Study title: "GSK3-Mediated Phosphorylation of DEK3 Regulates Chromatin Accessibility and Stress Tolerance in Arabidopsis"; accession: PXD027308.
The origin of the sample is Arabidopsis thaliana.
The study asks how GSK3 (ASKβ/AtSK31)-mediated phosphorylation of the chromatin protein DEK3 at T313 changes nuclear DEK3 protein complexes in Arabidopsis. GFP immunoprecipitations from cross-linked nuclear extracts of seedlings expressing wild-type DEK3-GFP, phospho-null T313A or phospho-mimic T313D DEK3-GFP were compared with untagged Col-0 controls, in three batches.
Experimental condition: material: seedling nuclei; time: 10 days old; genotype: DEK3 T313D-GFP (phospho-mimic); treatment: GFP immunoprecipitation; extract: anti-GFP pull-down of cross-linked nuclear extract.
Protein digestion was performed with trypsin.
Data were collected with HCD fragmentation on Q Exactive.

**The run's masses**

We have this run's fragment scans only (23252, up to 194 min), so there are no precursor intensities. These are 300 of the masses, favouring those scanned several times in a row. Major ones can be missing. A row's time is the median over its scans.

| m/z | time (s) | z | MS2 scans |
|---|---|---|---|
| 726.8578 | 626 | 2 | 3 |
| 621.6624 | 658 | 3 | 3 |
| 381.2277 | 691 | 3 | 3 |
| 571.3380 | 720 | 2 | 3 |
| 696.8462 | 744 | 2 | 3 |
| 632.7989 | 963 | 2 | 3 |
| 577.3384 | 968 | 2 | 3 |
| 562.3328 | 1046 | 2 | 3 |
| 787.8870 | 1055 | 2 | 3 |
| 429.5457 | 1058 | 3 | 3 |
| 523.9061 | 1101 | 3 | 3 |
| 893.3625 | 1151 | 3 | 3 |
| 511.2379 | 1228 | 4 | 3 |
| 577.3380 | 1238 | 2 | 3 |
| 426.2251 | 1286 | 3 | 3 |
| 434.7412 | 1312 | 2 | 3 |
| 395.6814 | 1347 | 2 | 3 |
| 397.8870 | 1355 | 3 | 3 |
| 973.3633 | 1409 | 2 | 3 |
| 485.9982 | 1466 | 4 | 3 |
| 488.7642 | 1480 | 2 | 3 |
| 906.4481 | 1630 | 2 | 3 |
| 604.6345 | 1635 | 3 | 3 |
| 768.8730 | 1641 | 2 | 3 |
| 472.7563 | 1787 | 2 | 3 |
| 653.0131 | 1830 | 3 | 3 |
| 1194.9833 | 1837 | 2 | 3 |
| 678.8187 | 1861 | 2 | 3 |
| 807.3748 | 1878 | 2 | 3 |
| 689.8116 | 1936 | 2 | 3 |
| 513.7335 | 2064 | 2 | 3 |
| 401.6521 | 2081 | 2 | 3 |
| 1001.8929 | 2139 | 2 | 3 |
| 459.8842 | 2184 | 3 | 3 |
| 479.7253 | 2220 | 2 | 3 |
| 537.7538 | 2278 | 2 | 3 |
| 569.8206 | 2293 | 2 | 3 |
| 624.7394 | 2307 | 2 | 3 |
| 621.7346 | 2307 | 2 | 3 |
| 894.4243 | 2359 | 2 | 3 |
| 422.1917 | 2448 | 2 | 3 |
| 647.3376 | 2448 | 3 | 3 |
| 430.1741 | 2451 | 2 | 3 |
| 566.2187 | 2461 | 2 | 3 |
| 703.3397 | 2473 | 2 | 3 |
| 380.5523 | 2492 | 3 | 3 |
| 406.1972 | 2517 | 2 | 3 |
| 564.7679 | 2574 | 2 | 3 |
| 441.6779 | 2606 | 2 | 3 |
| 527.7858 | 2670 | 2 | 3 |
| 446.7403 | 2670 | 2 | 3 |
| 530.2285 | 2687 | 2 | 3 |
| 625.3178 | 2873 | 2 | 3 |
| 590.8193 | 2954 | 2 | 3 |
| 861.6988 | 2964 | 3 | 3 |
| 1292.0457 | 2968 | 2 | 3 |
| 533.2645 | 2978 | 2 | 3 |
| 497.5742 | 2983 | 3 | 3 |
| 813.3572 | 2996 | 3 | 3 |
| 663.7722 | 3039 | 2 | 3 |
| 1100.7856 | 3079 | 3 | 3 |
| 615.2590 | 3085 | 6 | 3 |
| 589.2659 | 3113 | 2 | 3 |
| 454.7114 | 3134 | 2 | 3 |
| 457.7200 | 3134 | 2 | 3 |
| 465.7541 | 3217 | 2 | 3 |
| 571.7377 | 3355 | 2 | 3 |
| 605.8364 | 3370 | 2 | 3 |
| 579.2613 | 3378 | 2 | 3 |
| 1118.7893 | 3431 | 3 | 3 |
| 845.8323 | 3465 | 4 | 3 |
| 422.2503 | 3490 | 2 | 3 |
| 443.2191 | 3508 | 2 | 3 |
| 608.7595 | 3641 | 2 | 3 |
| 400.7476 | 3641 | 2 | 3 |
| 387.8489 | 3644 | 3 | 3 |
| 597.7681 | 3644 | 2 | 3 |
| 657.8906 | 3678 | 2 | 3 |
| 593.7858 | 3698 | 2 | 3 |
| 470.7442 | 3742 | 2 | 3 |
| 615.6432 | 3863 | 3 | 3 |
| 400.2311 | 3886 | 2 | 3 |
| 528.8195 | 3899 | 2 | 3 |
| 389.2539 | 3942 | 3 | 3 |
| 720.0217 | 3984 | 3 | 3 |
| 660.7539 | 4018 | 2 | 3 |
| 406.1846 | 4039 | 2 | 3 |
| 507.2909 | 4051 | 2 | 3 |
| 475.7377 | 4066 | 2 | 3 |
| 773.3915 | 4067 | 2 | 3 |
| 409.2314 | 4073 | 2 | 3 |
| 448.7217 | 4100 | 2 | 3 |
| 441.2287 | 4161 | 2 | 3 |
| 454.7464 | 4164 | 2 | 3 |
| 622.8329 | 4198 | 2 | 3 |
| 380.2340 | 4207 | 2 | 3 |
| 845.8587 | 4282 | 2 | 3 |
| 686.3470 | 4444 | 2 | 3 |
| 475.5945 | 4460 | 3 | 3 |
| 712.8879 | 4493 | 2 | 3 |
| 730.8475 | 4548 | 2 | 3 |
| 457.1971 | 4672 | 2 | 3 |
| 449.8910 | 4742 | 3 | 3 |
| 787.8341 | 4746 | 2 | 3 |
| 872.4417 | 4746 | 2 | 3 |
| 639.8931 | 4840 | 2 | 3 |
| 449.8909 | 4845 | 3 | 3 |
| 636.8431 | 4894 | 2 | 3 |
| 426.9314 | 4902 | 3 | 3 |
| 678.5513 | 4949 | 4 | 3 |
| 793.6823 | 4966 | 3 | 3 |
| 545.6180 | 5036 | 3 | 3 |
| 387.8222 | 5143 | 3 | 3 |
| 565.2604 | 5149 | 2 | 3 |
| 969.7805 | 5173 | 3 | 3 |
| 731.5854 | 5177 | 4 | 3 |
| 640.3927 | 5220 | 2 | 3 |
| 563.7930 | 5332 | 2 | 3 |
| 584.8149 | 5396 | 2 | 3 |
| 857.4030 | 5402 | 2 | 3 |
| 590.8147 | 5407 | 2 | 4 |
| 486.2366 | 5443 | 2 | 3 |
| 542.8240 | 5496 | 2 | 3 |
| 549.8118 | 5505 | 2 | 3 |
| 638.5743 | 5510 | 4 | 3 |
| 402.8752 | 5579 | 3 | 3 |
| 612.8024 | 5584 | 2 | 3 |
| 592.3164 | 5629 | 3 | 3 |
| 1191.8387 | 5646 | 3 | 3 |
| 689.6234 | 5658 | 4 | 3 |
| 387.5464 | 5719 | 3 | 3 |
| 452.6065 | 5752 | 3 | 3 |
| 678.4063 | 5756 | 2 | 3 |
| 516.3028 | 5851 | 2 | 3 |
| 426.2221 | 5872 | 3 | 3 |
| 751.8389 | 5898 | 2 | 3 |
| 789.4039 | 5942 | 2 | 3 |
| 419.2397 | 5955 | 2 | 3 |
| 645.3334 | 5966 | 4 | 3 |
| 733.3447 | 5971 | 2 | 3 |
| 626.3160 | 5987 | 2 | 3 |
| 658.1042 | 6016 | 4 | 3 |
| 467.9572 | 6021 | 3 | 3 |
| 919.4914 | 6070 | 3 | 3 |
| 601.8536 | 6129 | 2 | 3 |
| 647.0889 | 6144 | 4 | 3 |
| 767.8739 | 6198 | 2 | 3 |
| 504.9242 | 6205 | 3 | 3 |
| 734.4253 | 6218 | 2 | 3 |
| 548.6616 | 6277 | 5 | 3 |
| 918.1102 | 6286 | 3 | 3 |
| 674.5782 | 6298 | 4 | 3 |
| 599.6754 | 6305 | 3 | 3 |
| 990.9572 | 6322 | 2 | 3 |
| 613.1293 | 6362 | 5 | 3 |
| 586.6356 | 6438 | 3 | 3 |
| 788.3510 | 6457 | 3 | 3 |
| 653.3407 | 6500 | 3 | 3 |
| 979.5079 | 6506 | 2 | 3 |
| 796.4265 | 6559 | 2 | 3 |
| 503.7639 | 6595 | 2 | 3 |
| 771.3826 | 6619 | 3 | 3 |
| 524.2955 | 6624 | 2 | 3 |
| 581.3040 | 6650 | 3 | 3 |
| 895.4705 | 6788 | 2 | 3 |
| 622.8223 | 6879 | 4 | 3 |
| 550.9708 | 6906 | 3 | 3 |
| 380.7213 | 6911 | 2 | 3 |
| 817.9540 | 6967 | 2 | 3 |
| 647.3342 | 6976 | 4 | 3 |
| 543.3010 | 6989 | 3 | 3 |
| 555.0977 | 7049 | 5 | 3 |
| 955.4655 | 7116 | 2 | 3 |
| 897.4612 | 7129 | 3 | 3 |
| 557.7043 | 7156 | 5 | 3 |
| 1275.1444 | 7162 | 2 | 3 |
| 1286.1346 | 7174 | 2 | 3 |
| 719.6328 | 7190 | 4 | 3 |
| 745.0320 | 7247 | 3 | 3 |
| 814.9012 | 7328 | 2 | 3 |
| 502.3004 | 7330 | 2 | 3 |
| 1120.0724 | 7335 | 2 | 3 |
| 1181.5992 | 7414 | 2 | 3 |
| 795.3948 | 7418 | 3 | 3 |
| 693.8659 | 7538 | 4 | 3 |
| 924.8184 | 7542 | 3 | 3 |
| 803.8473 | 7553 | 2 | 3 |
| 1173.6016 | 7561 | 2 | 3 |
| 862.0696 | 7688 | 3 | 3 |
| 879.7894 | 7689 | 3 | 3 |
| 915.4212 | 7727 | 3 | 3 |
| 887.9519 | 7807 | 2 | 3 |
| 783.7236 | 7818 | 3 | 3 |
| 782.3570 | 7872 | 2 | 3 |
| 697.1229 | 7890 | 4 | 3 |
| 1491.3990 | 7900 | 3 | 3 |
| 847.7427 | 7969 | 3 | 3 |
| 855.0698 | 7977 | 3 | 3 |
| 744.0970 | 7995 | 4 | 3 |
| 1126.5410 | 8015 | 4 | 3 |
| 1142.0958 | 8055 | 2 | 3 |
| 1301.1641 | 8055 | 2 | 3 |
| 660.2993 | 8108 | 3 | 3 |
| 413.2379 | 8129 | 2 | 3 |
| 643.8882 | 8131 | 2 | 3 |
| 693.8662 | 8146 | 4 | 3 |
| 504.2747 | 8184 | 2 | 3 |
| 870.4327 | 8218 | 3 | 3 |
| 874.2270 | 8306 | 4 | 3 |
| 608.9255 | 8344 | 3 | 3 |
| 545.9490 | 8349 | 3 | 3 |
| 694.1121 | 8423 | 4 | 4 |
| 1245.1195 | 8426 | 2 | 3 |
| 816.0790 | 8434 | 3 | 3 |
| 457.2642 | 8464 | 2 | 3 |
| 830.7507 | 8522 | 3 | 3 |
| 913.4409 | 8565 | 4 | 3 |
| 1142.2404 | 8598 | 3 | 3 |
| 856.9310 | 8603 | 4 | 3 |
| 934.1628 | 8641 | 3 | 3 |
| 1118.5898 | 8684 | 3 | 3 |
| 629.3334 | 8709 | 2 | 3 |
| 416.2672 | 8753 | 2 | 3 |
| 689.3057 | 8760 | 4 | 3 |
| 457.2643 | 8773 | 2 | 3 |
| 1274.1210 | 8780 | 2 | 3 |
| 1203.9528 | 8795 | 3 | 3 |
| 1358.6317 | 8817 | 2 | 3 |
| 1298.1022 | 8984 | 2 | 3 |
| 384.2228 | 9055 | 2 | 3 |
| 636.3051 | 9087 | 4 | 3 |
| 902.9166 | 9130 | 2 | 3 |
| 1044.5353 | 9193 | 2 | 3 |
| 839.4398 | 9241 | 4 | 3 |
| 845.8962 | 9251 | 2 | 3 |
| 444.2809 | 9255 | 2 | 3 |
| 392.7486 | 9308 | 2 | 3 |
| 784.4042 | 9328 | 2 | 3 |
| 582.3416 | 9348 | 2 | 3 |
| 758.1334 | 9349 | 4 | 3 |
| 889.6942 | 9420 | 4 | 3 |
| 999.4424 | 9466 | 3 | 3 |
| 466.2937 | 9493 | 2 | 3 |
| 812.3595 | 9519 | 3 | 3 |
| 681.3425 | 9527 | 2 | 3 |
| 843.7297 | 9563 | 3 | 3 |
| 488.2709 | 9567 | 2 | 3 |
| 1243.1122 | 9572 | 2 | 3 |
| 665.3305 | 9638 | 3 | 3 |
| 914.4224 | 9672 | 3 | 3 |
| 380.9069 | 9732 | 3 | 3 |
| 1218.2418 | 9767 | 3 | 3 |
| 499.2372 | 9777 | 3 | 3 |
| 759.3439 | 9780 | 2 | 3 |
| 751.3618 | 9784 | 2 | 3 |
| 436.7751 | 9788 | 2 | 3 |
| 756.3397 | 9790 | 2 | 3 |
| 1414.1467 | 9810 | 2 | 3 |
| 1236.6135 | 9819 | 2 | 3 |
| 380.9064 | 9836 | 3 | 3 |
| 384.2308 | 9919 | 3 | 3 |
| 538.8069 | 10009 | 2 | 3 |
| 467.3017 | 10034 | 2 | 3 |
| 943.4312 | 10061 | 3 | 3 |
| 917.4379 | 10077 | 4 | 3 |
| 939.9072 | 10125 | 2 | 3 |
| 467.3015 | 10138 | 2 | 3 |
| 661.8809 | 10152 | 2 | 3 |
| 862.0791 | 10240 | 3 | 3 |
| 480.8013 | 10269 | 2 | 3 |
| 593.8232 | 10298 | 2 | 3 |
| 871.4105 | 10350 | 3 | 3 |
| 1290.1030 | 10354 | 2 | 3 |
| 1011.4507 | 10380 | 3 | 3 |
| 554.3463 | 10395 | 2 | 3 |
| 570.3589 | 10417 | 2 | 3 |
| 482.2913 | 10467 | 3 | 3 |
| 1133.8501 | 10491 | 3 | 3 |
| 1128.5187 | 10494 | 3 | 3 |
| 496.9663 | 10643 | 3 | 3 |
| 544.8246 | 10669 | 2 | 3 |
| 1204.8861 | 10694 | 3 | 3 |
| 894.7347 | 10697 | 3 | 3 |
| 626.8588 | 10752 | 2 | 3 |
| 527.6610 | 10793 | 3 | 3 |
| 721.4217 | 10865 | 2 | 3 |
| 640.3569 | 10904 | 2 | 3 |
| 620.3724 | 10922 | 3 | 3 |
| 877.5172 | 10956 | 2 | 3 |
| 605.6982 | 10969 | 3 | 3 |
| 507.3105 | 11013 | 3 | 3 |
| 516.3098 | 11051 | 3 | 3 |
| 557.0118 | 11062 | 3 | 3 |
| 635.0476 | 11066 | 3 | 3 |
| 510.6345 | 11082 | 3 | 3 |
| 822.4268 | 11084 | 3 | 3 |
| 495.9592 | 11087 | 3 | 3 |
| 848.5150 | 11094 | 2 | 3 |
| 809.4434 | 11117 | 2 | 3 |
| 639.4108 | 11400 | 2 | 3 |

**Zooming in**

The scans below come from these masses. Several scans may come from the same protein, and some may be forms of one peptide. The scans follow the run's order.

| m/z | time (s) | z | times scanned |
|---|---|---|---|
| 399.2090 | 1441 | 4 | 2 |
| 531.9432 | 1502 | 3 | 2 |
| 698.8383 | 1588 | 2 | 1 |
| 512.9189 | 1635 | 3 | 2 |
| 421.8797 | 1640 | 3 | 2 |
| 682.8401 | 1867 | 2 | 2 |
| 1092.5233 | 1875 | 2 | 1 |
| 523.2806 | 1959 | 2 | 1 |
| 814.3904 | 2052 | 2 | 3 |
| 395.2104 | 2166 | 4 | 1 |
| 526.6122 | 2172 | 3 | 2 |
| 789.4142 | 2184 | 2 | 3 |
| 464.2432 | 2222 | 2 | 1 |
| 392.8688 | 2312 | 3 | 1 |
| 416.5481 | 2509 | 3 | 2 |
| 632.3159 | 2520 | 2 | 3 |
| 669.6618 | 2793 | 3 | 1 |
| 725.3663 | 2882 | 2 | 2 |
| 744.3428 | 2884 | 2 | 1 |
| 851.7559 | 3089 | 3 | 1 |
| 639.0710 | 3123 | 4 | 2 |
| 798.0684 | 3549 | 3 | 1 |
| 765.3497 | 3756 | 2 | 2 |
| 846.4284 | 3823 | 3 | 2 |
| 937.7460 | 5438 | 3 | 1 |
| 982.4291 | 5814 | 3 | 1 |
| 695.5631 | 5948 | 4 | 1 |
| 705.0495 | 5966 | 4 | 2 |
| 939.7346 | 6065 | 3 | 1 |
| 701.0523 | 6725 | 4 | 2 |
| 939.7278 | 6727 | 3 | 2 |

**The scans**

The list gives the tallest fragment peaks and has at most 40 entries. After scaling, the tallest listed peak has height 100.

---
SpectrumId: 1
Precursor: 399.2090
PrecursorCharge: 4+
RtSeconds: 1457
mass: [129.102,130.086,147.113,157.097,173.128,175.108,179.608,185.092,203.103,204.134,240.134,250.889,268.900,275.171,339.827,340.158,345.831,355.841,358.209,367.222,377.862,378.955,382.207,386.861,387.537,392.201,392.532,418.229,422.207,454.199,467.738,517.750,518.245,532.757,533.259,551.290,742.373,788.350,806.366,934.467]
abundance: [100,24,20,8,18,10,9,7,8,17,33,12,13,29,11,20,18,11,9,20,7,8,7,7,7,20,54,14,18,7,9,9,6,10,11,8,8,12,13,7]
Peptide call: KTTSLEKPSEAM[Oxidation]AGK (confidence 99%)
Matched peaks: y1-H2O at 129.102, y3 at 275.171, y1-NH3 at 130.086, y1 at 147.113, y4 at 422.207, y2 at 204.134, b4 at 418.229, y8 at 806.366, y4-CH4SO at 358.209, y9^2+ at 467.738, y8-CH4SO at 742.373, b10^2+ at 551.290, b3-H2O^2+ at 157.097, y9 at 934.467

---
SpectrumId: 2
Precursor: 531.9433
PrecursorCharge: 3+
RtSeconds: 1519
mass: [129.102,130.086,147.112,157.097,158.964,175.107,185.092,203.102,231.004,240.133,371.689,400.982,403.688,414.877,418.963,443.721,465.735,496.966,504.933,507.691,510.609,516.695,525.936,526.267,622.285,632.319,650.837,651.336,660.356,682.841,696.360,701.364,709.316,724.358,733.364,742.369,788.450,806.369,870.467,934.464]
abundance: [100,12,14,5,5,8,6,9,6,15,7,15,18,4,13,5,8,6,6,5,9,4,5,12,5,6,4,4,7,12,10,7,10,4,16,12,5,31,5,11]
The same neutral mass as scan 1, at another charge. Recurring here: that scan's y1, y8 and y9.
Peptide call: KTTSLEKPSEAM[Oxidation]AGK (confidence 99%)
Matched peaks: y1-H2O at 129.102, y8 at 806.369, y8^2+ at 403.688, y14^2+ at 733.364, y1 at 147.112, y1-NH3 at 130.086, y8-CH4SO at 742.369, y13^2+ at 682.841, prec-NH3^3+ at 526.267, y9 at 934.464, y7 at 709.316, prec-CH4SO^3+ at 510.609, y14-CH4SO^2+ at 701.364, y8-CH4SO^2+ at 371.689, b6 at 660.356, y12^2+ at 632.319, prec-H2O^3+ at 525.936, y6 at 622.285, b7 at 788.450, b3-H2O^2+ at 157.097, y9-CH4SO at 870.467, y13-CH4SO^2+ 13C at 651.336, y13-CH4SO^2+ at 650.837, b14^2+ at 724.358

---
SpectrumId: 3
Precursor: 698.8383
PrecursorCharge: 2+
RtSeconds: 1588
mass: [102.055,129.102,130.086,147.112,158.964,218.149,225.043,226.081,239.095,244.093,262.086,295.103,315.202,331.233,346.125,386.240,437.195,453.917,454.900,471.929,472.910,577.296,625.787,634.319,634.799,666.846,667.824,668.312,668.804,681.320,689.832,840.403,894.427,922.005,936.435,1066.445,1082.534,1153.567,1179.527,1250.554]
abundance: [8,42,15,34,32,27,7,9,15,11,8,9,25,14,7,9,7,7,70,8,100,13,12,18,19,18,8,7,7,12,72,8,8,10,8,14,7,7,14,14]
Peptide call: ENAGGKETQELAK with a sodium ion in place of a proton (+21.982 Da) (unlocalised) (confidence 90%)
Matched peaks: prec-H2O^2+ at 689.832, y1-H2O at 129.102, y1 at 147.112, y2 at 218.149, y12^2+ at 634.319, y1-NH3 at 130.086, b11 at 1179.527, b10 at 1066.445, y3 at 331.233, b12 at 1250.554, y11^2+ at 577.296, b12^2+ at 625.787, b2 at 244.093, b2-H2O at 226.081, a1 at 102.055, y7 at 840.403, y11 at 1153.567, y10 at 1082.534, b7-H2O at 668.312

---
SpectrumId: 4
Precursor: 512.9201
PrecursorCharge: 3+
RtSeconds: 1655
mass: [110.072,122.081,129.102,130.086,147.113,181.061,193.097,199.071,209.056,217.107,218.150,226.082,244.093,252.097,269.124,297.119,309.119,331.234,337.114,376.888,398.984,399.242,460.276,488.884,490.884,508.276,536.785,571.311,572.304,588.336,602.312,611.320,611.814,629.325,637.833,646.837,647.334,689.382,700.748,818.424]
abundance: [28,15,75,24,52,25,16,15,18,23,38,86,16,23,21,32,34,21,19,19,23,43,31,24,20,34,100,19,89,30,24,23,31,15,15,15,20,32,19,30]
Compared with scan 3, this peptide measures about 140.08 Da heavier. Recurring here: scan 3's b2, y1, y2 and y3. Shifted by that mass, divided by the ion's charge: scan 3's y11^2+ to 647.334.
Peptide call: ENAGGK[Hex]ETQELAK (confidence 75%)
Matched peaks: b2-H2O at 226.082, y1-H2O at 129.102, y1 at 147.113, y2 at 218.150, y6 at 689.382, b3-H2O at 297.119, y10^2+ at 611.814, y4 at 460.276, y7 at 818.424, y5 at 588.336, y1-NH3 at 130.086, y3 at 331.234, y11^2+ at 647.334, y5-NH3 at 571.311, b2 at 244.093

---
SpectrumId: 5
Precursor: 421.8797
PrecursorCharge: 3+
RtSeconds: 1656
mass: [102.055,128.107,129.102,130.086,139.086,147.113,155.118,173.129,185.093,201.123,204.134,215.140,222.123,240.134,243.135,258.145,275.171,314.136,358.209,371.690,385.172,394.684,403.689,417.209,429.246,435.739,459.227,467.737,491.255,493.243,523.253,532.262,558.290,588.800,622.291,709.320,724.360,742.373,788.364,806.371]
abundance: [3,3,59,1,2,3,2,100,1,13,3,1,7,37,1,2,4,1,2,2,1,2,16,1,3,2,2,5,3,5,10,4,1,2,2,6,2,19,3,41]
Compared with scan 1, the neutral mass is about 330.19 Da lighter. The peaks in common include scan 1's y1, y2, y3, y8 and y9^2+.
Peptide call: SLEKPSEAM[Oxidation]AGK (confidence 99%)
Matched peaks: a2 at 173.129, y1-H2O at 129.102, y8 at 806.371, y8-CH4SO at 742.373, y8^2+ at 403.689, b2 at 201.123, y10-H2O^2+ at 523.253, y7 at 709.320, y9^2+ at 467.737, y5 at 493.243, y10^2+ at 532.262, y3 at 275.171, y8-H2O at 788.364, y1 at 147.113, y5-CH4SO at 429.246, imm(E) at 102.055, y2 at 204.134, y6 at 622.291, y8-CH4SO^2+ at 371.690, y11^2+ at 588.800, y8-H2O^2+ at 394.684, y3-NH3 at 258.145, y9-CH4SO^2+ at 435.739, y4-CH4SO at 358.209, y9-NH3^2+ at 459.227, y1-NH3 at 130.086, internal LE-CO at 215.140, internal PSEA at 385.172, y6-CH4SO at 558.290, internal PSE at 314.136, internal LE at 243.135, internal PS at 185.093

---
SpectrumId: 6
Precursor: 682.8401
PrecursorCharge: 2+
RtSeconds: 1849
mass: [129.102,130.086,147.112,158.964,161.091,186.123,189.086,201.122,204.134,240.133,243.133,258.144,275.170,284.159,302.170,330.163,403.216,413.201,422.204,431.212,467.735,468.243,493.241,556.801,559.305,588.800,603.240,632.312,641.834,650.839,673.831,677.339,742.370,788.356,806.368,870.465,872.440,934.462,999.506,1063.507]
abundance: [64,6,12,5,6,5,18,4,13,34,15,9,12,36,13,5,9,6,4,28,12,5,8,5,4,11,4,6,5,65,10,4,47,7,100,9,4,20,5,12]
Relative to scan 5, the neutral mass is about 101.05 Da heavier. Recurring here: scan 5's y1, y2, y3, y5, y8, y9^2+ and y11^2+. Moved by the same mass: scan 5's b2 to 302.170 (b3 here).
Peptide call: TSLEKPSEAM[Oxidation]AGK (confidence 99%)
Matched peaks: y8 at 806.368, prec-CH4SO^2+ at 650.839, y1-H2O at 129.102, y8-CH4SO at 742.370, b3-H2O at 284.159, b4 at 431.212, y9 at 934.462, b2 at 189.086, internal LE at 243.133, b3 at 302.170, y2 at 204.134, y1 at 147.112, y3 at 275.170, y10 at 1063.507, y9^2+ at 467.735, y11^2+ at 588.800, prec-H2O^2+ at 673.831, y9-CH4SO at 870.465, y3-NH3 at 258.144, a4 at 403.216, y5 at 493.241, y8-H2O at 788.356, a2 at 161.091, b4-H2O at 413.201, y12^2+ at 632.312, y1-NH3 at 130.086, y11-CH4SO^2+ at 556.801, y10-CH4SO at 999.506, internal SLE at 330.163, y2-H2O at 186.123, internal PSEAM[Oxidation]A at 603.240, internal SL at 201.122, y4 at 422.204, b5 at 559.305, b8 at 872.440

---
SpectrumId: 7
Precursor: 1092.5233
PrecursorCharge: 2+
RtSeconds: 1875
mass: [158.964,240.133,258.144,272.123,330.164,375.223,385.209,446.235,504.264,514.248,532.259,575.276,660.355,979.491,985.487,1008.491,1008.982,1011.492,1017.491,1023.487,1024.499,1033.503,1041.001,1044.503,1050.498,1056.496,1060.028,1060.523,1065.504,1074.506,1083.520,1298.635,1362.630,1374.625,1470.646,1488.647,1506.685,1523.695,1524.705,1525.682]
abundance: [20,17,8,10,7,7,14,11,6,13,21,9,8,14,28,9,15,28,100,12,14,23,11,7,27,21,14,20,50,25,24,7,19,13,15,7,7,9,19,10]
Peptide call: TTSLEKPSEAM[Oxidation]AGK[Hex]ENAGGK (confidence 35%)
Matched peaks: prec-H2O^2+ at 1083.520, b5 at 532.259, prec-CH4SO^2+ at 1060.523, b4-H2O at 385.209, b5-H2O at 514.248, y5 at 446.235, b3-H2O at 272.123, y6 at 575.276, b6 at 660.355, internal SLE at 330.164, y14-H2O at 1506.685, a5 at 504.264

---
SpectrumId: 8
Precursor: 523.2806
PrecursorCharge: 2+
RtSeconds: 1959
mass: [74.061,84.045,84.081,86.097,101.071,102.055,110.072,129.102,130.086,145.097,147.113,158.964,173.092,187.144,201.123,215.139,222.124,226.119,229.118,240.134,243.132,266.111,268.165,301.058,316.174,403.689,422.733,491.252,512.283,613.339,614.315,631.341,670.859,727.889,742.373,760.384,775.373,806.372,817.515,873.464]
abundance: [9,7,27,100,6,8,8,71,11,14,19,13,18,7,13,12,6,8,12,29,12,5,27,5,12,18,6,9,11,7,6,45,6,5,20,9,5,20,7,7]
Peptide call: ATIEPTANKT (confidence 80%)
Matched peaks: imm(L/I) at 86.097, y6 at 631.341, imm(K-NH3) at 84.081, b3-H2O at 268.165, y7-H2O at 742.373, b2 at 173.092, a2 at 145.097, y6^2+ at 316.174, internal TI at 215.139, internal IE at 243.132, internal PTANK at 512.283, y7 at 760.384, imm(T) at 74.061, y1-H2O at 102.055, internal TI-CO at 187.144, y8 at 873.464, imm(E-H2O) at 84.045, y6-NH3 at 614.315

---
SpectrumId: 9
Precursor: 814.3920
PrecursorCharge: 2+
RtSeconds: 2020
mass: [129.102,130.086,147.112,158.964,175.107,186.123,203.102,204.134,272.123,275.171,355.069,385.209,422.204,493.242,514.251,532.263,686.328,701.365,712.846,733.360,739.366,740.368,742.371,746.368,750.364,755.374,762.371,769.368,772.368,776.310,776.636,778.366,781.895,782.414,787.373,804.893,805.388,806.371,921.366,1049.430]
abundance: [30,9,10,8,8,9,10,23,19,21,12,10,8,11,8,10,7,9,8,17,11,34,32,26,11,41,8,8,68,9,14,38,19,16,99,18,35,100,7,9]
Relative to scan 1, this peptide measures about 33.96 Da heavier. The peaks in common include scan 1's y1, y2, y3, y4 and y8.
Peptide call: TTSLEK[Hex]PSEAM[Oxidation]AGK (confidence 90%)
Matched peaks: y8 at 806.371, prec-H2O^2+ at 805.388, y8-CH4SO at 742.371, y1-H2O at 129.102, y2 at 204.134, y3 at 275.171, b3-H2O at 272.123, y5 at 493.242, y1 at 147.112, b4-H2O at 385.209, b2 at 203.102, b5 at 532.263, y1-NH3 at 130.086, y2-H2O at 186.123, b5-H2O at 514.251, y4 at 422.204, a2 at 175.107

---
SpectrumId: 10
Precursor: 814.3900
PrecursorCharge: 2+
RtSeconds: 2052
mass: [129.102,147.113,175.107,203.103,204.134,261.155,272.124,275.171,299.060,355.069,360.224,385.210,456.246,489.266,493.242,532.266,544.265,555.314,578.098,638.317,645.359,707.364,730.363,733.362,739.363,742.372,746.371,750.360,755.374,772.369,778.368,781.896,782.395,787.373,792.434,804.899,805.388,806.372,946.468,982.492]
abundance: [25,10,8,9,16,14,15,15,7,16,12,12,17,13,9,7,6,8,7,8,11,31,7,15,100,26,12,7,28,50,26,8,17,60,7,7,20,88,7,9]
Same precursor as scan 9. The peaks in common include scan 9's b2, b5, y1, y2, y3, y5 and y8.
Peptide call: TTSLEK[Hex]PSEAM[Oxidation]AGK (confidence 90%)
Matched peaks: y8 at 806.372, y8-CH4SO at 742.372, y1-H2O at 129.102, prec-H2O^2+ at 805.388, prec-CH4SO^2+ at 782.395, y2 at 204.134, y3 at 275.171, b3-H2O at 272.124, b4-H2O at 385.210, y1 at 147.113, b2 at 203.103, y5 at 493.242, a2 at 175.107, b5 at 532.266

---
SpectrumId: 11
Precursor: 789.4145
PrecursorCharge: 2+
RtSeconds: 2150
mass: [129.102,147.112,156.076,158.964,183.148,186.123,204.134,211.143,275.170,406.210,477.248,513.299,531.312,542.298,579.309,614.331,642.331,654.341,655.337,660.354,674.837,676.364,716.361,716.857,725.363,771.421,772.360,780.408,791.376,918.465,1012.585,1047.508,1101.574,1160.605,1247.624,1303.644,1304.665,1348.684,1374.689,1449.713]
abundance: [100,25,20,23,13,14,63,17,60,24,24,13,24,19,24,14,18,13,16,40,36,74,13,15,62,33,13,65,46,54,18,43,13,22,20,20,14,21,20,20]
Relative to scan 1, this peptide measures about 15.99 Da lighter. Shared peaks include that scan's y1, y2 and y3. Shifted by that mass: that scan's y4 to 406.210, y9 to 918.465.
Peptide call: KTTSLEKPSEAMAGK (confidence 99%)
Matched peaks: y1-H2O at 129.102, prec-H2O^2+ at 780.408, y2 at 204.134, y14^2+ at 725.363, y3 at 275.170, y9 at 918.465, y10 at 1047.508, b6 at 660.354, y13^2+ at 674.837, b7-NH3 at 771.421, y1 at 147.112, y4 at 406.210, y5 at 477.248, b5 at 531.312, y13 at 1348.684, b13 at 1374.689, b12 at 1303.644, y14 at 1449.713, y12 at 1247.624, y14-NH3^2+ at 716.857, y2-H2O at 186.123, y8-H2O at 772.360, b10 at 1101.574, b5-H2O at 513.299, b14^2+ at 716.361

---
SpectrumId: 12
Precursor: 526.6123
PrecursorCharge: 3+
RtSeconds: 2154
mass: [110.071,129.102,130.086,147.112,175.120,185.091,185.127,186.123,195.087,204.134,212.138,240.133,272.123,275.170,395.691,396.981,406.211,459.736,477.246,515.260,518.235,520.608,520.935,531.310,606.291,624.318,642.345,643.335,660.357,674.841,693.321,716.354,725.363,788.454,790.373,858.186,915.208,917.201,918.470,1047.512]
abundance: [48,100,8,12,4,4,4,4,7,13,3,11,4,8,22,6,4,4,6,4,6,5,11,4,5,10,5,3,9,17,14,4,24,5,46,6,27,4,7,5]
Same neutral mass as scan 11, at another charge and at about the same time. Recurring here: scan 11's y2, y3, y4, y5, y9, y10, y13^2+ and y14^2+.
Peptide call: KTTSLEKPSEAMAGK (confidence 99%)
Matched peaks: y1-H2O at 129.102, y8 at 790.373, y14^2+ at 725.363, y8^2+ at 395.691, y13^2+ at 674.841, y7 at 693.321, y2 at 204.134, y1 at 147.112, prec-NH3^3+ at 520.935, y12^2+ at 624.318, b6 at 660.357, y3 at 275.170, y1-NH3 at 130.086, y9 at 918.470, y5 at 477.246, y10 at 1047.512, b6-H2O at 642.345, y6 at 606.291, prec-H2O^3+ at 520.608, b7 at 788.454, y9^2+ at 459.736, y2-H2O at 186.123, b14^2+ at 716.354, internal PS at 185.091, y4 at 406.211, b5 at 531.310, b2-H2O at 212.138, b6-NH3 at 643.335

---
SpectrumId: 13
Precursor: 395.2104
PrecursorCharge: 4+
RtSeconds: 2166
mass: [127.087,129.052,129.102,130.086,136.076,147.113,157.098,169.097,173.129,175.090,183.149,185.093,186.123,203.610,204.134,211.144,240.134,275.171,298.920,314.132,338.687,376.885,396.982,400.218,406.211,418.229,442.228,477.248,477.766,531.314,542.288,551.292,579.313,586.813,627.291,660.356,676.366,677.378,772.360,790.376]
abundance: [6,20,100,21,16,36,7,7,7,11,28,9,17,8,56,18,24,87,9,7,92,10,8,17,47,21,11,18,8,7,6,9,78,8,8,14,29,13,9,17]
Same neutral mass as scan 11, at another charge and at about the same time. Shared peaks include that scan's b5, b6, y1, y2, y3, y4 and y5.
Peptide call: KTTSLEKPSEAMAGK (confidence 99%)
Matched peaks: y1-H2O at 129.102, y3 at 275.171, y2 at 204.134, y4 at 406.211, y1 at 147.113, y1-NH3 at 130.086, b4 at 418.229, y5 at 477.248, y8 at 790.376, y2-H2O at 186.123, b4-H2O at 400.218, b6 at 660.356, internal EKPS at 442.228, internal PS at 185.093, b10^2+ at 551.292, y8-H2O at 772.360, y4^2+ at 203.610, b11^2+ at 586.813, b9-H2O^2+ at 477.766, b3-H2O^2+ at 157.098, b5 at 531.314, internal PSE at 314.132, b10-H2O^2+ at 542.288

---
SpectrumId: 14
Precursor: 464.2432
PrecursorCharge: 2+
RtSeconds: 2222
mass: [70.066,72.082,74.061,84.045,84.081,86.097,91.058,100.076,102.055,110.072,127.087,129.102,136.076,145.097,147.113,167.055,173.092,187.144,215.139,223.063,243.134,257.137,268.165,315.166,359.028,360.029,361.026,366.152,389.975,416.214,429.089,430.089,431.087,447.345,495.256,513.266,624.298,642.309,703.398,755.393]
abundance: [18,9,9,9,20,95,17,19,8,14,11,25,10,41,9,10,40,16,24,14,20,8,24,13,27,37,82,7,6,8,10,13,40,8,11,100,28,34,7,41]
Peptide call: ATIEPTAN[Ammonia-loss]K (confidence 75%)
Matched peaks: y5 at 513.266, imm(L/I) at 86.097, y7 at 755.393, a2 at 145.097, b2 at 173.092, y6 at 642.309, y6-H2O at 624.298, y1-H2O at 129.102, internal TI at 215.139, b3-H2O at 268.165, internal IE at 243.134, imm(K-NH3) at 84.081, imm(P) at 70.066, internal TI-CO at 187.144, y3 at 315.166, y5-H2O at 495.256, imm(T) at 74.061, imm(E-H2O) at 84.045, y1 at 147.113, y4 at 416.214, y5^2+ at 257.137, imm(E) at 102.055

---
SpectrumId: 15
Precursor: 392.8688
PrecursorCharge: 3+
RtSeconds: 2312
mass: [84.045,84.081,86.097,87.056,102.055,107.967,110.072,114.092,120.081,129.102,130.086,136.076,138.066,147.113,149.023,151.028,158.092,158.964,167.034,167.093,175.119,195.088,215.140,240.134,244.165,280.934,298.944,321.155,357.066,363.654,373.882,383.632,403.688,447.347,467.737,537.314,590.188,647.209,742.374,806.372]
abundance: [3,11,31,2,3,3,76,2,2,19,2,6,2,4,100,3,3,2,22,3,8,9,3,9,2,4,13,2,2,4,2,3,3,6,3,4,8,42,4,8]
Compared with scan 5, the neutral mass is about 87.03 Da lighter. The peaks in common include that scan's y1, y8, y8^2+ and y9^2+.
Peptide call: LEKPSEAM[Oxidation]AGK (confidence 65%)
Matched peaks: imm(L/I) at 86.097, y1-H2O at 129.102, imm(K-NH3) at 84.081, y8 at 806.372, y1 at 147.113, b5-H2O at 537.314, y8-CH4SO at 742.374, y8^2+ at 403.688, imm(E-H2O) at 84.045, imm(E) at 102.055, a2 at 215.140, y9^2+ at 467.737, y1-NH3 at 130.086

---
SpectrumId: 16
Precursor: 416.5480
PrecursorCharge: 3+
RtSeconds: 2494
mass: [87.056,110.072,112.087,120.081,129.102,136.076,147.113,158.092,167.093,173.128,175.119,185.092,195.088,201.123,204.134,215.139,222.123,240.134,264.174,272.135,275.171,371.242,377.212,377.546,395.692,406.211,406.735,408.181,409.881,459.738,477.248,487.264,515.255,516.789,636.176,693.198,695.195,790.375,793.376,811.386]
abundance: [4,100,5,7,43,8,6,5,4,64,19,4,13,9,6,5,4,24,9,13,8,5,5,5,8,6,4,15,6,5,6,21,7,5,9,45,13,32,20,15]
Relative to scan 5, the neutral mass is about 16.00 Da lighter. The peaks in common include that scan's b2, y1, y2 and y3. Shifted by that mass, divided by the ion's charge: scan 5's y5 to 477.248, y8 to 790.375, y8^2+ to 395.692, y9^2+ to 459.738.
Peptide call: SLEKPSEAMAGK (confidence 99%)
Matched peaks: a2 at 173.128, y1-H2O at 129.102, y8 at 790.375, b2 at 201.123, y8^2+ at 395.692, y3 at 275.171, y10-H2O^2+ at 515.255, y5 at 477.248, y4 at 406.211, y2 at 204.134, y1 at 147.113, y9^2+ at 459.738

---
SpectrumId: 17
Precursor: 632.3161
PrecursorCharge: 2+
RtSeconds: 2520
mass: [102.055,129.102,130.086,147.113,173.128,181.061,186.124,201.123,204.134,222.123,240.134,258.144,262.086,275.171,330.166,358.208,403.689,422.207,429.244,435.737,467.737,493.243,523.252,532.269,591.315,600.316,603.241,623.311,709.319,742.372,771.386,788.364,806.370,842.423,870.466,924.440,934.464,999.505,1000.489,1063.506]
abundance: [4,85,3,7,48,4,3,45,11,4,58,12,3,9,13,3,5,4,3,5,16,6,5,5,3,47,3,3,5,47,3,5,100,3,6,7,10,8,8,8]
Same neutral mass as scan 5, in a different charge state, but 14 min later. The peaks in common include scan 5's y1, y2, y3, y5, y7, y8, y8^2+ and y9^2+.
Peptide call: SLEKPSEAM[Oxidation]AGK (confidence 99%)
Matched peaks: y8 at 806.370, y1-H2O at 129.102, a2 at 173.128, y8-CH4SO at 742.372, prec-CH4SO^2+ at 600.316, b2 at 201.123, y9^2+ at 467.737, b3 at 330.166, y3-NH3 at 258.144, y2 at 204.134, y9 at 934.464, y3 at 275.171, y10 at 1063.506, y10-CH4SO at 999.505, y1 at 147.113, y9-CH4SO at 870.466, y5 at 493.243, y8^2+ at 403.689, y8-H2O at 788.364, y10-H2O^2+ at 523.252, y9-CH4SO^2+ at 435.737, y7 at 709.319, imm(E) at 102.055, y4 at 422.207, prec-H2O^2+ at 623.311, internal PSEAM[Oxidation]A at 603.241, b8 at 842.423, y2-H2O at 186.124, b7 at 771.386, y1-NH3 at 130.086, y5-CH4SO at 429.244, y4-CH4SO at 358.208

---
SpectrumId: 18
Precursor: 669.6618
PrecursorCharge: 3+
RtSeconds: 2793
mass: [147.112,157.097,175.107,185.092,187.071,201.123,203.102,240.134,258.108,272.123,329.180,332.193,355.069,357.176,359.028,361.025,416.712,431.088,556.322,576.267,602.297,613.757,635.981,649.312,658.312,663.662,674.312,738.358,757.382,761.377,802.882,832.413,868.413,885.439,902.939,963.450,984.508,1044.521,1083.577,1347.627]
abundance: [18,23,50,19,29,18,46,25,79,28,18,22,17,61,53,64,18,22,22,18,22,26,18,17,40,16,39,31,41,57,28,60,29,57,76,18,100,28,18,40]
Peptide call: TTSLEKPSEAMAGKEN[Deamidated]AGGK (confidence 95%)
Matched peaks: y18^2+ at 902.939, y9 at 832.413, y8 at 761.377, a2 at 175.107, b2 at 203.102, y14 at 1347.627, y14^2+ at 674.312, y15^2+ at 738.358, internal N[Deamidated]A at 187.071, b10 at 1044.521, y16^2+ at 802.882, b3-H2O at 272.123, y18^3+ at 602.297, y4 at 332.193, b2-H2O at 185.092, y19^3+ at 635.981, y1 at 147.112, y10 at 963.450, y6 at 576.267, y9^2+ at 416.712, internal SL at 201.123, prec-H2O^3+ at 663.662

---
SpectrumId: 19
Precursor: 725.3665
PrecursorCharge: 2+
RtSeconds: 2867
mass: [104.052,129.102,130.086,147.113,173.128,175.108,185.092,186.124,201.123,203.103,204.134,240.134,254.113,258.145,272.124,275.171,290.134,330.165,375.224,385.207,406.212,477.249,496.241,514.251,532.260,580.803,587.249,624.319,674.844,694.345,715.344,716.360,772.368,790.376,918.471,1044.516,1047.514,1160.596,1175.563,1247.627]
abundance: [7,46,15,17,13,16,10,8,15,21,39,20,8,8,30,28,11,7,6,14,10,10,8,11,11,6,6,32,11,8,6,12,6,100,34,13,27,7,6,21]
Relative to scan 13, this peptide measures about 128.09 Da lighter. Recurring here: that scan's y1, y2, y3, y4, y5 and y8. Shifted by that mass: scan 13's b4 to 290.134 (b3 here), b6 to 532.260 (b5 here).
Peptide call: TTSLEKPSEAMAGK (confidence 99%)
Matched peaks: y8 at 790.376, y1-H2O at 129.102, y2 at 204.134, y9 at 918.471, y12^2+ at 624.319, b3-H2O at 272.124, y3 at 275.171, y10 at 1047.514, b2 at 203.103, y12 at 1247.627, y1 at 147.113, a2 at 175.108, internal SL at 201.123, y1-NH3 at 130.086, b4-H2O at 385.207, internal SL-CO at 173.128, b10 at 1044.516, prec-H2O^2+ at 716.360, b5 at 532.260, b3 at 290.134, b5-H2O at 514.251, y13^2+ at 674.844, y5 at 477.249, y4 at 406.212, b2-H2O at 185.092, y2-H2O at 186.124, y3-NH3 at 258.145, imm(M) at 104.052, y11 at 1160.596, internal SLE at 330.165, internal PSEAMA at 587.249, b11 at 1175.563, y11^2+ at 580.803, y8-H2O at 772.368

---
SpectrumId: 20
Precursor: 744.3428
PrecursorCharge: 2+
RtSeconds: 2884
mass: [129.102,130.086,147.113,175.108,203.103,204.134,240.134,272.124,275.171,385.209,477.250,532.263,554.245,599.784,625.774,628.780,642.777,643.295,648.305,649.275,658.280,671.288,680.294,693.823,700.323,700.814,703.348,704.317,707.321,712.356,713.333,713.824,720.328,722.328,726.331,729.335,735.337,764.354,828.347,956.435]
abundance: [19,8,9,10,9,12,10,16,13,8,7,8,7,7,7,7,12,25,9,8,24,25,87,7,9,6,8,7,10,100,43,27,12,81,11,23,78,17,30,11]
Compared with scan 19, the neutral mass is about 37.95 Da heavier. The peaks in common include scan 19's b2, b5, y1, y2, y3 and y5. Moved by the same mass, divided by the ion's charge: that scan's y8 to 828.347, y9 to 956.435, y11^2+ to 599.784, y12^2+ to 643.295, y13^2+ to 693.823.
Peptide call: TTSLEKPSEAMAGK with a potassium ion in place of a proton (+37.956 Da); the site is not settled (confidence 90%)
Matched peaks: prec-H2O^2+ at 735.337, y8 at 828.347, y12^2+ at 643.295, b13^2+ at 671.288, y1-H2O at 129.102, b3-H2O at 272.124, y3 at 275.171, y2 at 204.134, b12^2+ at 642.777, y9 at 956.435, a2 at 175.108, y1 at 147.113, b2 at 203.103, b5 at 532.263, b4-H2O at 385.209, y1-NH3 at 130.086, y13^2+ at 693.823, y5 at 477.250, y11^2+ at 599.784

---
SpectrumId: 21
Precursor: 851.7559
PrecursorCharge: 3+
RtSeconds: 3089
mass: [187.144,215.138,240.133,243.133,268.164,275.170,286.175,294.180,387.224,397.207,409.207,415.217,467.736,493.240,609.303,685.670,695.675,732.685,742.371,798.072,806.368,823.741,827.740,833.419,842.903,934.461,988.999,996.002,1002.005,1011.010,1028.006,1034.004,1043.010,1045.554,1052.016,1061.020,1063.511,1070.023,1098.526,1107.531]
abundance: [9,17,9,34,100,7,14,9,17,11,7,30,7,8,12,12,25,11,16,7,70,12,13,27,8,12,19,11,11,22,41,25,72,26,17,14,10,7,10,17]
Peptide call: ATIEPTANK[Hex]TTSLEKPSEAM[Oxidation]AGK (confidence 30%)
Matched peaks: b3-H2O at 268.164, y8 at 806.368, b4 at 415.217, a4 at 387.224, y8-CH4SO at 742.371, b3 at 286.175, y19-H2O^2+ at 1061.020, y9 at 934.461, b4-H2O at 397.207, y10 at 1063.511, y5 at 493.240, y19^2+ at 1070.023, y9^2+ at 467.736, y3 at 275.170

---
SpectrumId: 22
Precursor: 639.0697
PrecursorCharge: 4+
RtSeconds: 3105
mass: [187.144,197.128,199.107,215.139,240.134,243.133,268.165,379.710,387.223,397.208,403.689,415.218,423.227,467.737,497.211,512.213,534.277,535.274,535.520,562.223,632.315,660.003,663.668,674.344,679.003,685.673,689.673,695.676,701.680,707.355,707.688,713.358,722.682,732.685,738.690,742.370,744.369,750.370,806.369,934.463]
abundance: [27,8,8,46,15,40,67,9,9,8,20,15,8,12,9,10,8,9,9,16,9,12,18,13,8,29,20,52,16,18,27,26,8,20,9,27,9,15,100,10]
Peptide call: ATIEPTANK[Hex]TTSLEKPSEAM[Oxidation]AGK (confidence 30%)
Matched peaks: y8 at 806.369, b3-H2O at 268.165, y8-CH4SO at 742.370, y8^2+ at 403.689, b4 at 415.218, y9^2+ at 467.737, y9 at 934.463, a4 at 387.223, y12^2+ at 632.315, b4-H2O at 397.208

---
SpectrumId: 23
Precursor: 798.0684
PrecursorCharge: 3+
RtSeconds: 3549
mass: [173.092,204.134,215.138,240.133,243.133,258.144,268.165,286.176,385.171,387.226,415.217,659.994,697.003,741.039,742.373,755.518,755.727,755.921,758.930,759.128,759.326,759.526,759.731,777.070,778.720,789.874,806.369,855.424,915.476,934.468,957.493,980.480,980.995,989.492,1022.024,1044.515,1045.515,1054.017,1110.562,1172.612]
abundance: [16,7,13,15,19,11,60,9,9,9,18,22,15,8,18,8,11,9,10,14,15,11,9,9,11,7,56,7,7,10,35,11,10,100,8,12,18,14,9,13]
Compared with scan 1, this peptide measures about 798.38 Da heavier. Recurring here: scan 1's y2, y8 and y9.
Peptide call: ATIEPTAN[Deamidated]KTTSLEKPSEAM[Oxidation]AGK (confidence 75%)
Matched peaks: y19^2+ at 989.492, b3-H2O at 268.165, y8 at 806.369, y19-CH4SO^2+ at 957.493, internal IE at 243.133, b4 at 415.217, y8-CH4SO at 742.373, b2 at 173.092, y20^2+ at 1054.017, internal TI at 215.138, y19-H2O^2+ at 980.480, y3-NH3 at 258.144, y9 at 934.468, y21^2+ at 1110.562, b3 at 286.176, a4 at 387.226, internal PTAN[Deamidated] at 385.171, y2 at 204.134

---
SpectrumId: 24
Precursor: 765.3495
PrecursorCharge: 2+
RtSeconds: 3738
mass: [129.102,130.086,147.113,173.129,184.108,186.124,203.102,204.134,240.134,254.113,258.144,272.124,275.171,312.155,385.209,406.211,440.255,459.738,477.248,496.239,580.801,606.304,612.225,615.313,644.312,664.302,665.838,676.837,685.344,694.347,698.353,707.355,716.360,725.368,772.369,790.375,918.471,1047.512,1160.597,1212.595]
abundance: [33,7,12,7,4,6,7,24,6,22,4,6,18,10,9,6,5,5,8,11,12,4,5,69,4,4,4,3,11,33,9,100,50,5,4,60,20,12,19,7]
Against scan 19, the neutral mass is about 79.97 Da heavier. The peaks in common include that scan's y3, y4, y5, y8, y9, y10, y11 and y11^2+. Shifted by that mass, divided by the ion's charge: scan 19's b5 to 612.225, y12^2+ to 664.302.
Peptide call: TTS[Phospho]LEKPSEAMAGK (confidence 99%)
Matched peaks: y12-H3PO4^2+ at 615.313, y8 at 790.375, prec-H3PO4^2+ at 716.360, y1-H2O at 129.102, y2 at 204.134, y9 at 918.471, y11 at 1160.597, y3 at 275.171, y1 at 147.113, y10 at 1047.512, y11^2+ at 580.801, b4-H3PO4 at 385.209, y5 at 477.248, b2 at 203.102, y1-NH3 at 130.086, y4 at 406.211, b3-H3PO4 at 272.124, y2-H2O at 186.124, y9^2+ at 459.738, b5 at 612.225, y12^2+ at 664.302, y13-H3PO4^2+ at 665.838, y3-NH3 at 258.144, y8-H2O at 772.369

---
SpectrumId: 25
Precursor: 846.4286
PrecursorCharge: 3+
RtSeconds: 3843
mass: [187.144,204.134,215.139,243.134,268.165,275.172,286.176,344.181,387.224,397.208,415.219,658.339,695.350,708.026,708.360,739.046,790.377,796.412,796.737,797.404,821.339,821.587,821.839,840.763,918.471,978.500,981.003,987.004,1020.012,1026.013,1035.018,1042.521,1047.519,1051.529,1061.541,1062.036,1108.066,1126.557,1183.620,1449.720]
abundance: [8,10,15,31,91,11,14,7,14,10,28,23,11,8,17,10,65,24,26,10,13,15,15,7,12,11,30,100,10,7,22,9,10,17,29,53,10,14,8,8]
Peptide call: ATIEPTANK[Hex]TTSLEKPSEAMAGK (confidence 30%)
Matched peaks: b3-H2O at 268.165, y8 at 790.377, y19^2+ at 1062.036, b4 at 415.219, b3 at 286.176, y20^2+ at 1126.557, a4 at 387.224, y9 at 918.471, y3 at 275.172, y2 at 204.134, b4-H2O at 397.208, y10 at 1047.519, y14 at 1449.720, internal TIE at 344.181

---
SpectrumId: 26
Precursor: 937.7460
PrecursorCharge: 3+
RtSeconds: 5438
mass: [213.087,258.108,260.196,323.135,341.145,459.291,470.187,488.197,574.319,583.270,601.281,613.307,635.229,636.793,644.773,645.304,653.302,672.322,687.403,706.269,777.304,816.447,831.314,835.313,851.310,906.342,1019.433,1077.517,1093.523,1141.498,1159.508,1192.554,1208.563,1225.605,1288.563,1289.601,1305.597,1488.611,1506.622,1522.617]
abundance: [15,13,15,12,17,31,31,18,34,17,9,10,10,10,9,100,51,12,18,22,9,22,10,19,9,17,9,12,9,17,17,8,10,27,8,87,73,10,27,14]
Peptide call: ETQELAKDEDM[Oxidation]AEPDNM[Dioxidation]EIDAQIK (confidence 85%)
Matched peaks: y11 at 1305.597, y11^2+ at 653.302, y5 at 574.319, b4-H2O at 470.187, y4 at 459.291, b13 at 1506.622, y7 at 816.447, y6 at 687.403, b4 at 488.197, b5-H2O at 583.270, b10-H2O at 1141.498, b3-H2O at 341.145, b10 at 1159.508, b2-H2O at 213.087, y2 at 260.196, internal QE at 258.108, b6 at 672.322, b13-H2O at 1488.611, y9 at 1093.523, b5 at 601.281, b11-H2O^2+ at 644.773, y11-NH3 at 1288.563

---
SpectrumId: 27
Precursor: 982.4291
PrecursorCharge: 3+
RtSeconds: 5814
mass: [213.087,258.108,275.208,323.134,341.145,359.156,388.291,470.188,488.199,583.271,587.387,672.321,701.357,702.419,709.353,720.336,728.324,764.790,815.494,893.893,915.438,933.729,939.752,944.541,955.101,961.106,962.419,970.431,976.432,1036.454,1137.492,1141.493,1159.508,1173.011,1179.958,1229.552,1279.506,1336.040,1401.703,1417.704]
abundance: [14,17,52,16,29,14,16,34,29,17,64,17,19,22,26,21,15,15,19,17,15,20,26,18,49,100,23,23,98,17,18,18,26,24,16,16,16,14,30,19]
Peptide call: ETQELAKDEDMAEPDNM[Oxidation]EIDAQIKK with a calcium ion in place of two protons (+37.947 Da) (unlocalised) (confidence 45%); or ETQELAKDEDM[Oxidation]AEPDNMEIDAQIKK with a calcium ion in place of two protons (+37.947 Da); the site is not settled (confidence 35%); or ETQELAKDEDMAEP[Oxidation]DNMEIDAQIKK, carrying a calcium ion in place of two protons (+37.947 Da) at an undetermined site (confidence 5%)
Matched peaks for the first candidate: prec-H2O^3+ at 976.432, y5 at 587.387, y2 at 275.208, b4-H2O at 470.188, b3-H2O at 341.145, b4 at 488.199, y12^2+ at 709.353, b10 at 1159.508, y20^2+ at 1173.011, y6 at 702.419, y12 at 1417.704, y7 at 815.494, b10-H2O at 1141.493, y19^2+ at 1137.492, y8 at 944.541, y15^2+ at 893.893, b5-H2O at 583.271, internal QE at 258.108, b6 at 672.321, y3 at 388.291, b22^2+ at 1279.506, b20^2+ at 1179.958, y21^2+ at 1229.552, b13^2+ at 764.790, b8 at 915.438, b3 at 359.156, b2-H2O at 213.087, b23^2+ at 1336.040

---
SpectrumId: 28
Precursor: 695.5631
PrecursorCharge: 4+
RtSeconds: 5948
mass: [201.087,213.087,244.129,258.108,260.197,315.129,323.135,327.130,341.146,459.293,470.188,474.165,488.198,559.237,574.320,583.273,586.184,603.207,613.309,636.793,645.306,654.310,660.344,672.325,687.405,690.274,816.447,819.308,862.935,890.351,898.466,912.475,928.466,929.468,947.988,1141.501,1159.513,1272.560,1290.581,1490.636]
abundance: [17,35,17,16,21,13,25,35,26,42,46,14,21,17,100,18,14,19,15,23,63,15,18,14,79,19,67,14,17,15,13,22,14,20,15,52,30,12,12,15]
Against scan 26, this peptide measures about 31.99 Da lighter. Recurring here: that scan's b4, b6, b10, y2, y4, y5, y6 and y7.
Peptide call: ETQELAKDEDMAEPDNM[Oxidation]EIDAQIK (confidence 90%)
Matched peaks: y5 at 574.320, y6 at 687.405, y7 at 816.447, y11^2+ at 645.306, b10-H2O at 1141.501, b4-H2O at 470.188, y4 at 459.293, b2-H2O at 213.087, internal PDN at 327.130, b10 at 1159.513, b3-H2O at 341.146, y11-NH3^2+ at 636.793, y2 at 260.197, b4 at 488.198, internal PDNM[Oxidation]E at 603.207, b5-H2O at 583.273, internal AE at 201.087, internal KD at 244.129, internal QE at 258.108, b6-H2O at 654.310, b13 at 1490.636, y11-CH4SO^2+ at 613.309, b6 at 672.325, internal PDNM[Oxidation] at 474.165, internal DAQ at 315.129

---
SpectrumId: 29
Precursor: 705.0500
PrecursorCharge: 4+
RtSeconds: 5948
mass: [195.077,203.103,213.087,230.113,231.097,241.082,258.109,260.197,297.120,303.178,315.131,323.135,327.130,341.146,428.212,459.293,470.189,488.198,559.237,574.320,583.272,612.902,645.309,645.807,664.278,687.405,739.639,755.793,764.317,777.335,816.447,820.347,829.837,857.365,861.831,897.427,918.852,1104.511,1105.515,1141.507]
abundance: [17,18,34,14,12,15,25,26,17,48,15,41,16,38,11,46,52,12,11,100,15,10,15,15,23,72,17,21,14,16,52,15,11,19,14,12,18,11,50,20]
Against scan 28, this peptide measures about 37.95 Da heavier. Shared peaks include scan 28's b4, y2, y4, y5, y6, y7 and y11^2+.
Peptide call: ETQELAKDEDMAEPDNM[Oxidation]EIDAQIK with a calcium ion in place of two protons (+37.947 Da) (unlocalised) (confidence 80%); or ETQELAKDEDMAEP[Oxidation]DNMEIDAQIK, carrying a calcium ion in place of two protons (+37.947 Da) at an undetermined site (confidence 5%)
Matched peaks for the first candidate: y5 at 574.320, y6 at 687.405, y7 at 816.447, b4-H2O at 470.189, y4 at 459.293, b3-H2O at 341.146, b2-H2O at 213.087, y2 at 260.197, internal QE at 258.109, b13-H2O^2+ at 755.793, b10-H2O at 1141.507, a2 at 203.103, b16-H2O^2+ at 918.852, y19^3+ at 739.639, internal PDN at 327.130, y20^3+ at 777.335, y11^2+ 13C at 645.807, internal DAQ at 315.131, b5-H2O at 583.272, y11^2+ at 645.309, y21^3+ at 820.347, b15-H2O^2+ at 861.831, y13^2+ at 764.317, internal TQ at 230.113, b2 at 231.097, b4 at 488.198, b8-H2O at 897.427, internal IDAQ at 428.212, y14^2+ at 829.837

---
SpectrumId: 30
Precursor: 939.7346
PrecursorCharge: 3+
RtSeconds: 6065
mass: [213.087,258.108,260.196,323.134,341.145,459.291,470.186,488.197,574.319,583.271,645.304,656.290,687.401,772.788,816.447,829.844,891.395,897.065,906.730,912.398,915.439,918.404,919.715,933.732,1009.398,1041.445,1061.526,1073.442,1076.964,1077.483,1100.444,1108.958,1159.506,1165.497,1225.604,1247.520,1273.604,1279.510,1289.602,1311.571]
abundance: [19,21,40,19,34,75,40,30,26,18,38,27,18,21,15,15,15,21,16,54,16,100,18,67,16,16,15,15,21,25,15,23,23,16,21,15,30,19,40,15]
Peptide call: ETQELAKDEDMAEPDNM[Oxidation]EIDAQIK and a potassium ion in place of a proton (+37.956 Da), position not fixed by the fragments (confidence 40%); or ETQELAKDEDMAEP[Oxidation]DNMEIDAQIK, carrying a potassium ion in place of a proton (+37.956 Da) at an undetermined site (confidence 35%); or ETQELAKDEDM[Oxidation]AEPDNMEIDAQIK + a potassium ion in place of a proton (+37.956 Da) (site open) (confidence 15%)
Matched peaks for the first candidate: prec-CH4SO^3+ at 918.404, y4 at 459.291, prec-H2O^3+ at 933.732, y2 at 260.196, y11 at 1289.602, b4-H2O at 470.186, y11^2+ at 645.304, b3-H2O at 341.145, b4 at 488.197, y5 at 574.319, y19^2+ at 1108.958, b10 at 1159.506, y19-CH4SO^2+ at 1076.964, internal QE at 258.108, y11-CH4SO at 1225.604, b22^2+ at 1279.510, b2-H2O at 213.087, b5-H2O at 583.271, y6 at 687.401, b8 at 915.439, y17^2+ at 1009.398, y20^2+ at 1165.497, y18-CH4SO^2+ at 1041.445, y14^2+ at 829.844, y19-NH3^2+ at 1100.444, y7 at 816.447, y18^2+ at 1073.442

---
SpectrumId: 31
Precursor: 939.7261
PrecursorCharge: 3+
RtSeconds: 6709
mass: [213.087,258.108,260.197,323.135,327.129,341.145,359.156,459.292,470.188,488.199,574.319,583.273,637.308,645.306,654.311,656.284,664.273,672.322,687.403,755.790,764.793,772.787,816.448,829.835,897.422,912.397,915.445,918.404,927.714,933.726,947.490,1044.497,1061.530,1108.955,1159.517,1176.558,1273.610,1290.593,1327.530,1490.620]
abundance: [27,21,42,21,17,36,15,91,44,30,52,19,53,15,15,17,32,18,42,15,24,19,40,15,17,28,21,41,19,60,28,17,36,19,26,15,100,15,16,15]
Peptide call: unassigned

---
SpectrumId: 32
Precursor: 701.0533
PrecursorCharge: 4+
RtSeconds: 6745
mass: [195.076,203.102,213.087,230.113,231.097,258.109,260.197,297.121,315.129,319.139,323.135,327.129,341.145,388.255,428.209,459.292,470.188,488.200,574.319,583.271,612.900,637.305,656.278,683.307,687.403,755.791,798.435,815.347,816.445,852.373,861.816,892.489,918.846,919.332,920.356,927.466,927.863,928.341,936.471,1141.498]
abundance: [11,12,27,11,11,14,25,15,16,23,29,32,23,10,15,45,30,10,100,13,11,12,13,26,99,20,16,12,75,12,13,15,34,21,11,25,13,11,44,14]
Peptide call: ETQELAKDEDMAEPDNMEIDAQIK plus a potassium ion in place of a proton (+37.956 Da), site not determined (confidence 40%)
Matched peaks: y5 at 574.319, y6 at 687.403, y7 at 816.445, y4 at 459.292, b16-H2O^2+ at 918.846, internal PDN at 327.129, b4-H2O at 470.188, b2-H2O at 213.087, y2 at 260.197, b3-H2O at 341.145, b13-H2O^2+ at 755.791, y7-H2O at 798.435, internal DAQ at 315.129, internal QE at 258.109, b10-H2O at 1141.498, b16^2+ at 927.863, b5-H2O at 583.271, a2 at 203.102, y11^2+ at 637.305, b2 at 231.097, internal TQ at 230.113, y3 at 388.255, b4 at 488.200

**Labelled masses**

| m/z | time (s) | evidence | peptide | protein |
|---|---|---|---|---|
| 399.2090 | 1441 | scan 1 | KTTSLEKPSEAM[Oxidation]AGK | DEK3 |
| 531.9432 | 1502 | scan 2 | KTTSLEKPSEAM[Oxidation]AGK | DEK3 |
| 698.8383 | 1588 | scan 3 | ENAGGKETQELAK with a sodium ion in place of a proton (+21.982 Da) (unlocalised) | DEK3 |
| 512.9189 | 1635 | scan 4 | ENAGGK[Hex]ETQELAK (uncertain) | DEK3, if the peptide is right |
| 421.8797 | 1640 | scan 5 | SLEKPSEAM[Oxidation]AGK | DEK3 |
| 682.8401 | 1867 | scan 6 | TSLEKPSEAM[Oxidation]AGK | DEK3 |
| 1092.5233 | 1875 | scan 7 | TTSLEKPSEAM[Oxidation]AGK[Hex]ENAGGK (only a guess) | DEK3, if the peptide is right |
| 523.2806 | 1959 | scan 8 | ATIEPTANKT (uncertain) | DEK3, if the peptide is right |
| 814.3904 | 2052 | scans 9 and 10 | TTSLEK[Hex]PSEAM[Oxidation]AGK | DEK3 |
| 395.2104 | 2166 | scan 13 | KTTSLEKPSEAMAGK | DEK3 |
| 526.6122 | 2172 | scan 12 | KTTSLEKPSEAMAGK | DEK3 |
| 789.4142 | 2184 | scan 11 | KTTSLEKPSEAMAGK | DEK3 |
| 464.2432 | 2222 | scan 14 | ATIEPTAN[Ammonia-loss]K (uncertain) | DEK3, if the peptide is right |
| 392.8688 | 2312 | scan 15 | LEKPSEAM[Oxidation]AGK (uncertain) | DEK3, if the peptide is right |
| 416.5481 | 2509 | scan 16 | SLEKPSEAMAGK | DEK3 |
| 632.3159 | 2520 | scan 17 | SLEKPSEAM[Oxidation]AGK | DEK3 |
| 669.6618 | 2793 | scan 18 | TTSLEKPSEAMAGKEN[Deamidated]AGGK | DEK3 |
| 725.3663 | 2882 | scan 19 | TTSLEKPSEAMAGK | DEK3 |
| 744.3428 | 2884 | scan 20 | TTSLEKPSEAMAGK and a potassium ion in place of a proton (+37.956 Da), position not fixed by the fragments | DEK3 |
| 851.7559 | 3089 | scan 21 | ATIEPTANK[Hex]TTSLEKPSEAM[Oxidation]AGK (only a guess) | DEK3, if the peptide is right |
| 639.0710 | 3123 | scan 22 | ATIEPTANK[Hex]TTSLEKPSEAM[Oxidation]AGK (only a guess) | DEK3, if the peptide is right |
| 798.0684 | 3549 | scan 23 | ATIEPTAN[Deamidated]KTTSLEKPSEAM[Oxidation]AGK (uncertain) | DEK3, if the peptide is right |
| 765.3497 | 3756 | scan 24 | TTS[Phospho]LEKPSEAMAGK | DEK3 |
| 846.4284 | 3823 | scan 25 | ATIEPTANK[Hex]TTSLEKPSEAMAGK (only a guess) | DEK3, if the peptide is right |
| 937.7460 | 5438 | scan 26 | ETQELAKDEDM[Oxidation]AEPDNM[Dioxidation]EIDAQIK | DEK3 |
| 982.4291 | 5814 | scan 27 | ETQELAKDEDMAEPDNM[Oxidation]EIDAQIKK and a calcium ion in place of two protons (+37.947 Da), position not fixed by the fragments (site uncertain) | DEK3 |
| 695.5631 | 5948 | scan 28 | ETQELAKDEDMAEPDNM[Oxidation]EIDAQIK | DEK3 |
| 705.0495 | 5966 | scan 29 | ETQELAKDEDMAEPDNM[Oxidation]EIDAQIK with a calcium ion in place of two protons (+37.947 Da); the site is not settled (site uncertain) | DEK3 |
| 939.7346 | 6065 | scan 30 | ETQELAKDEDMAEPDNM[Oxidation]EIDAQIK, carrying a potassium ion in place of a proton (+37.956 Da) at an undetermined site (site uncertain) | DEK3 |
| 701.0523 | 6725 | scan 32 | ETQELAKDEDMAEPDNMEIDAQIK plus a potassium ion in place of a proton (+37.956 Da), site not determined (only a guess) | DEK3, if the peptide is right |
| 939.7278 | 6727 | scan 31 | unassigned | - |

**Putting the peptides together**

- Scans 1, 2, 3, 5, 6, 9, 10, 11, 12, 13, 16, 17, 18, 19, 20, 24, 26, 27, 28, 29 and 30: 8 peptides of DEK domain-containing chromatin-associated protein 3 (DEK3, Q9SUA1). These scans cover residues 15-60 of its 763 residues. Scans 4, 7, 8, 14, 15, 21, 22, 23, 25 and 32 may belong here too.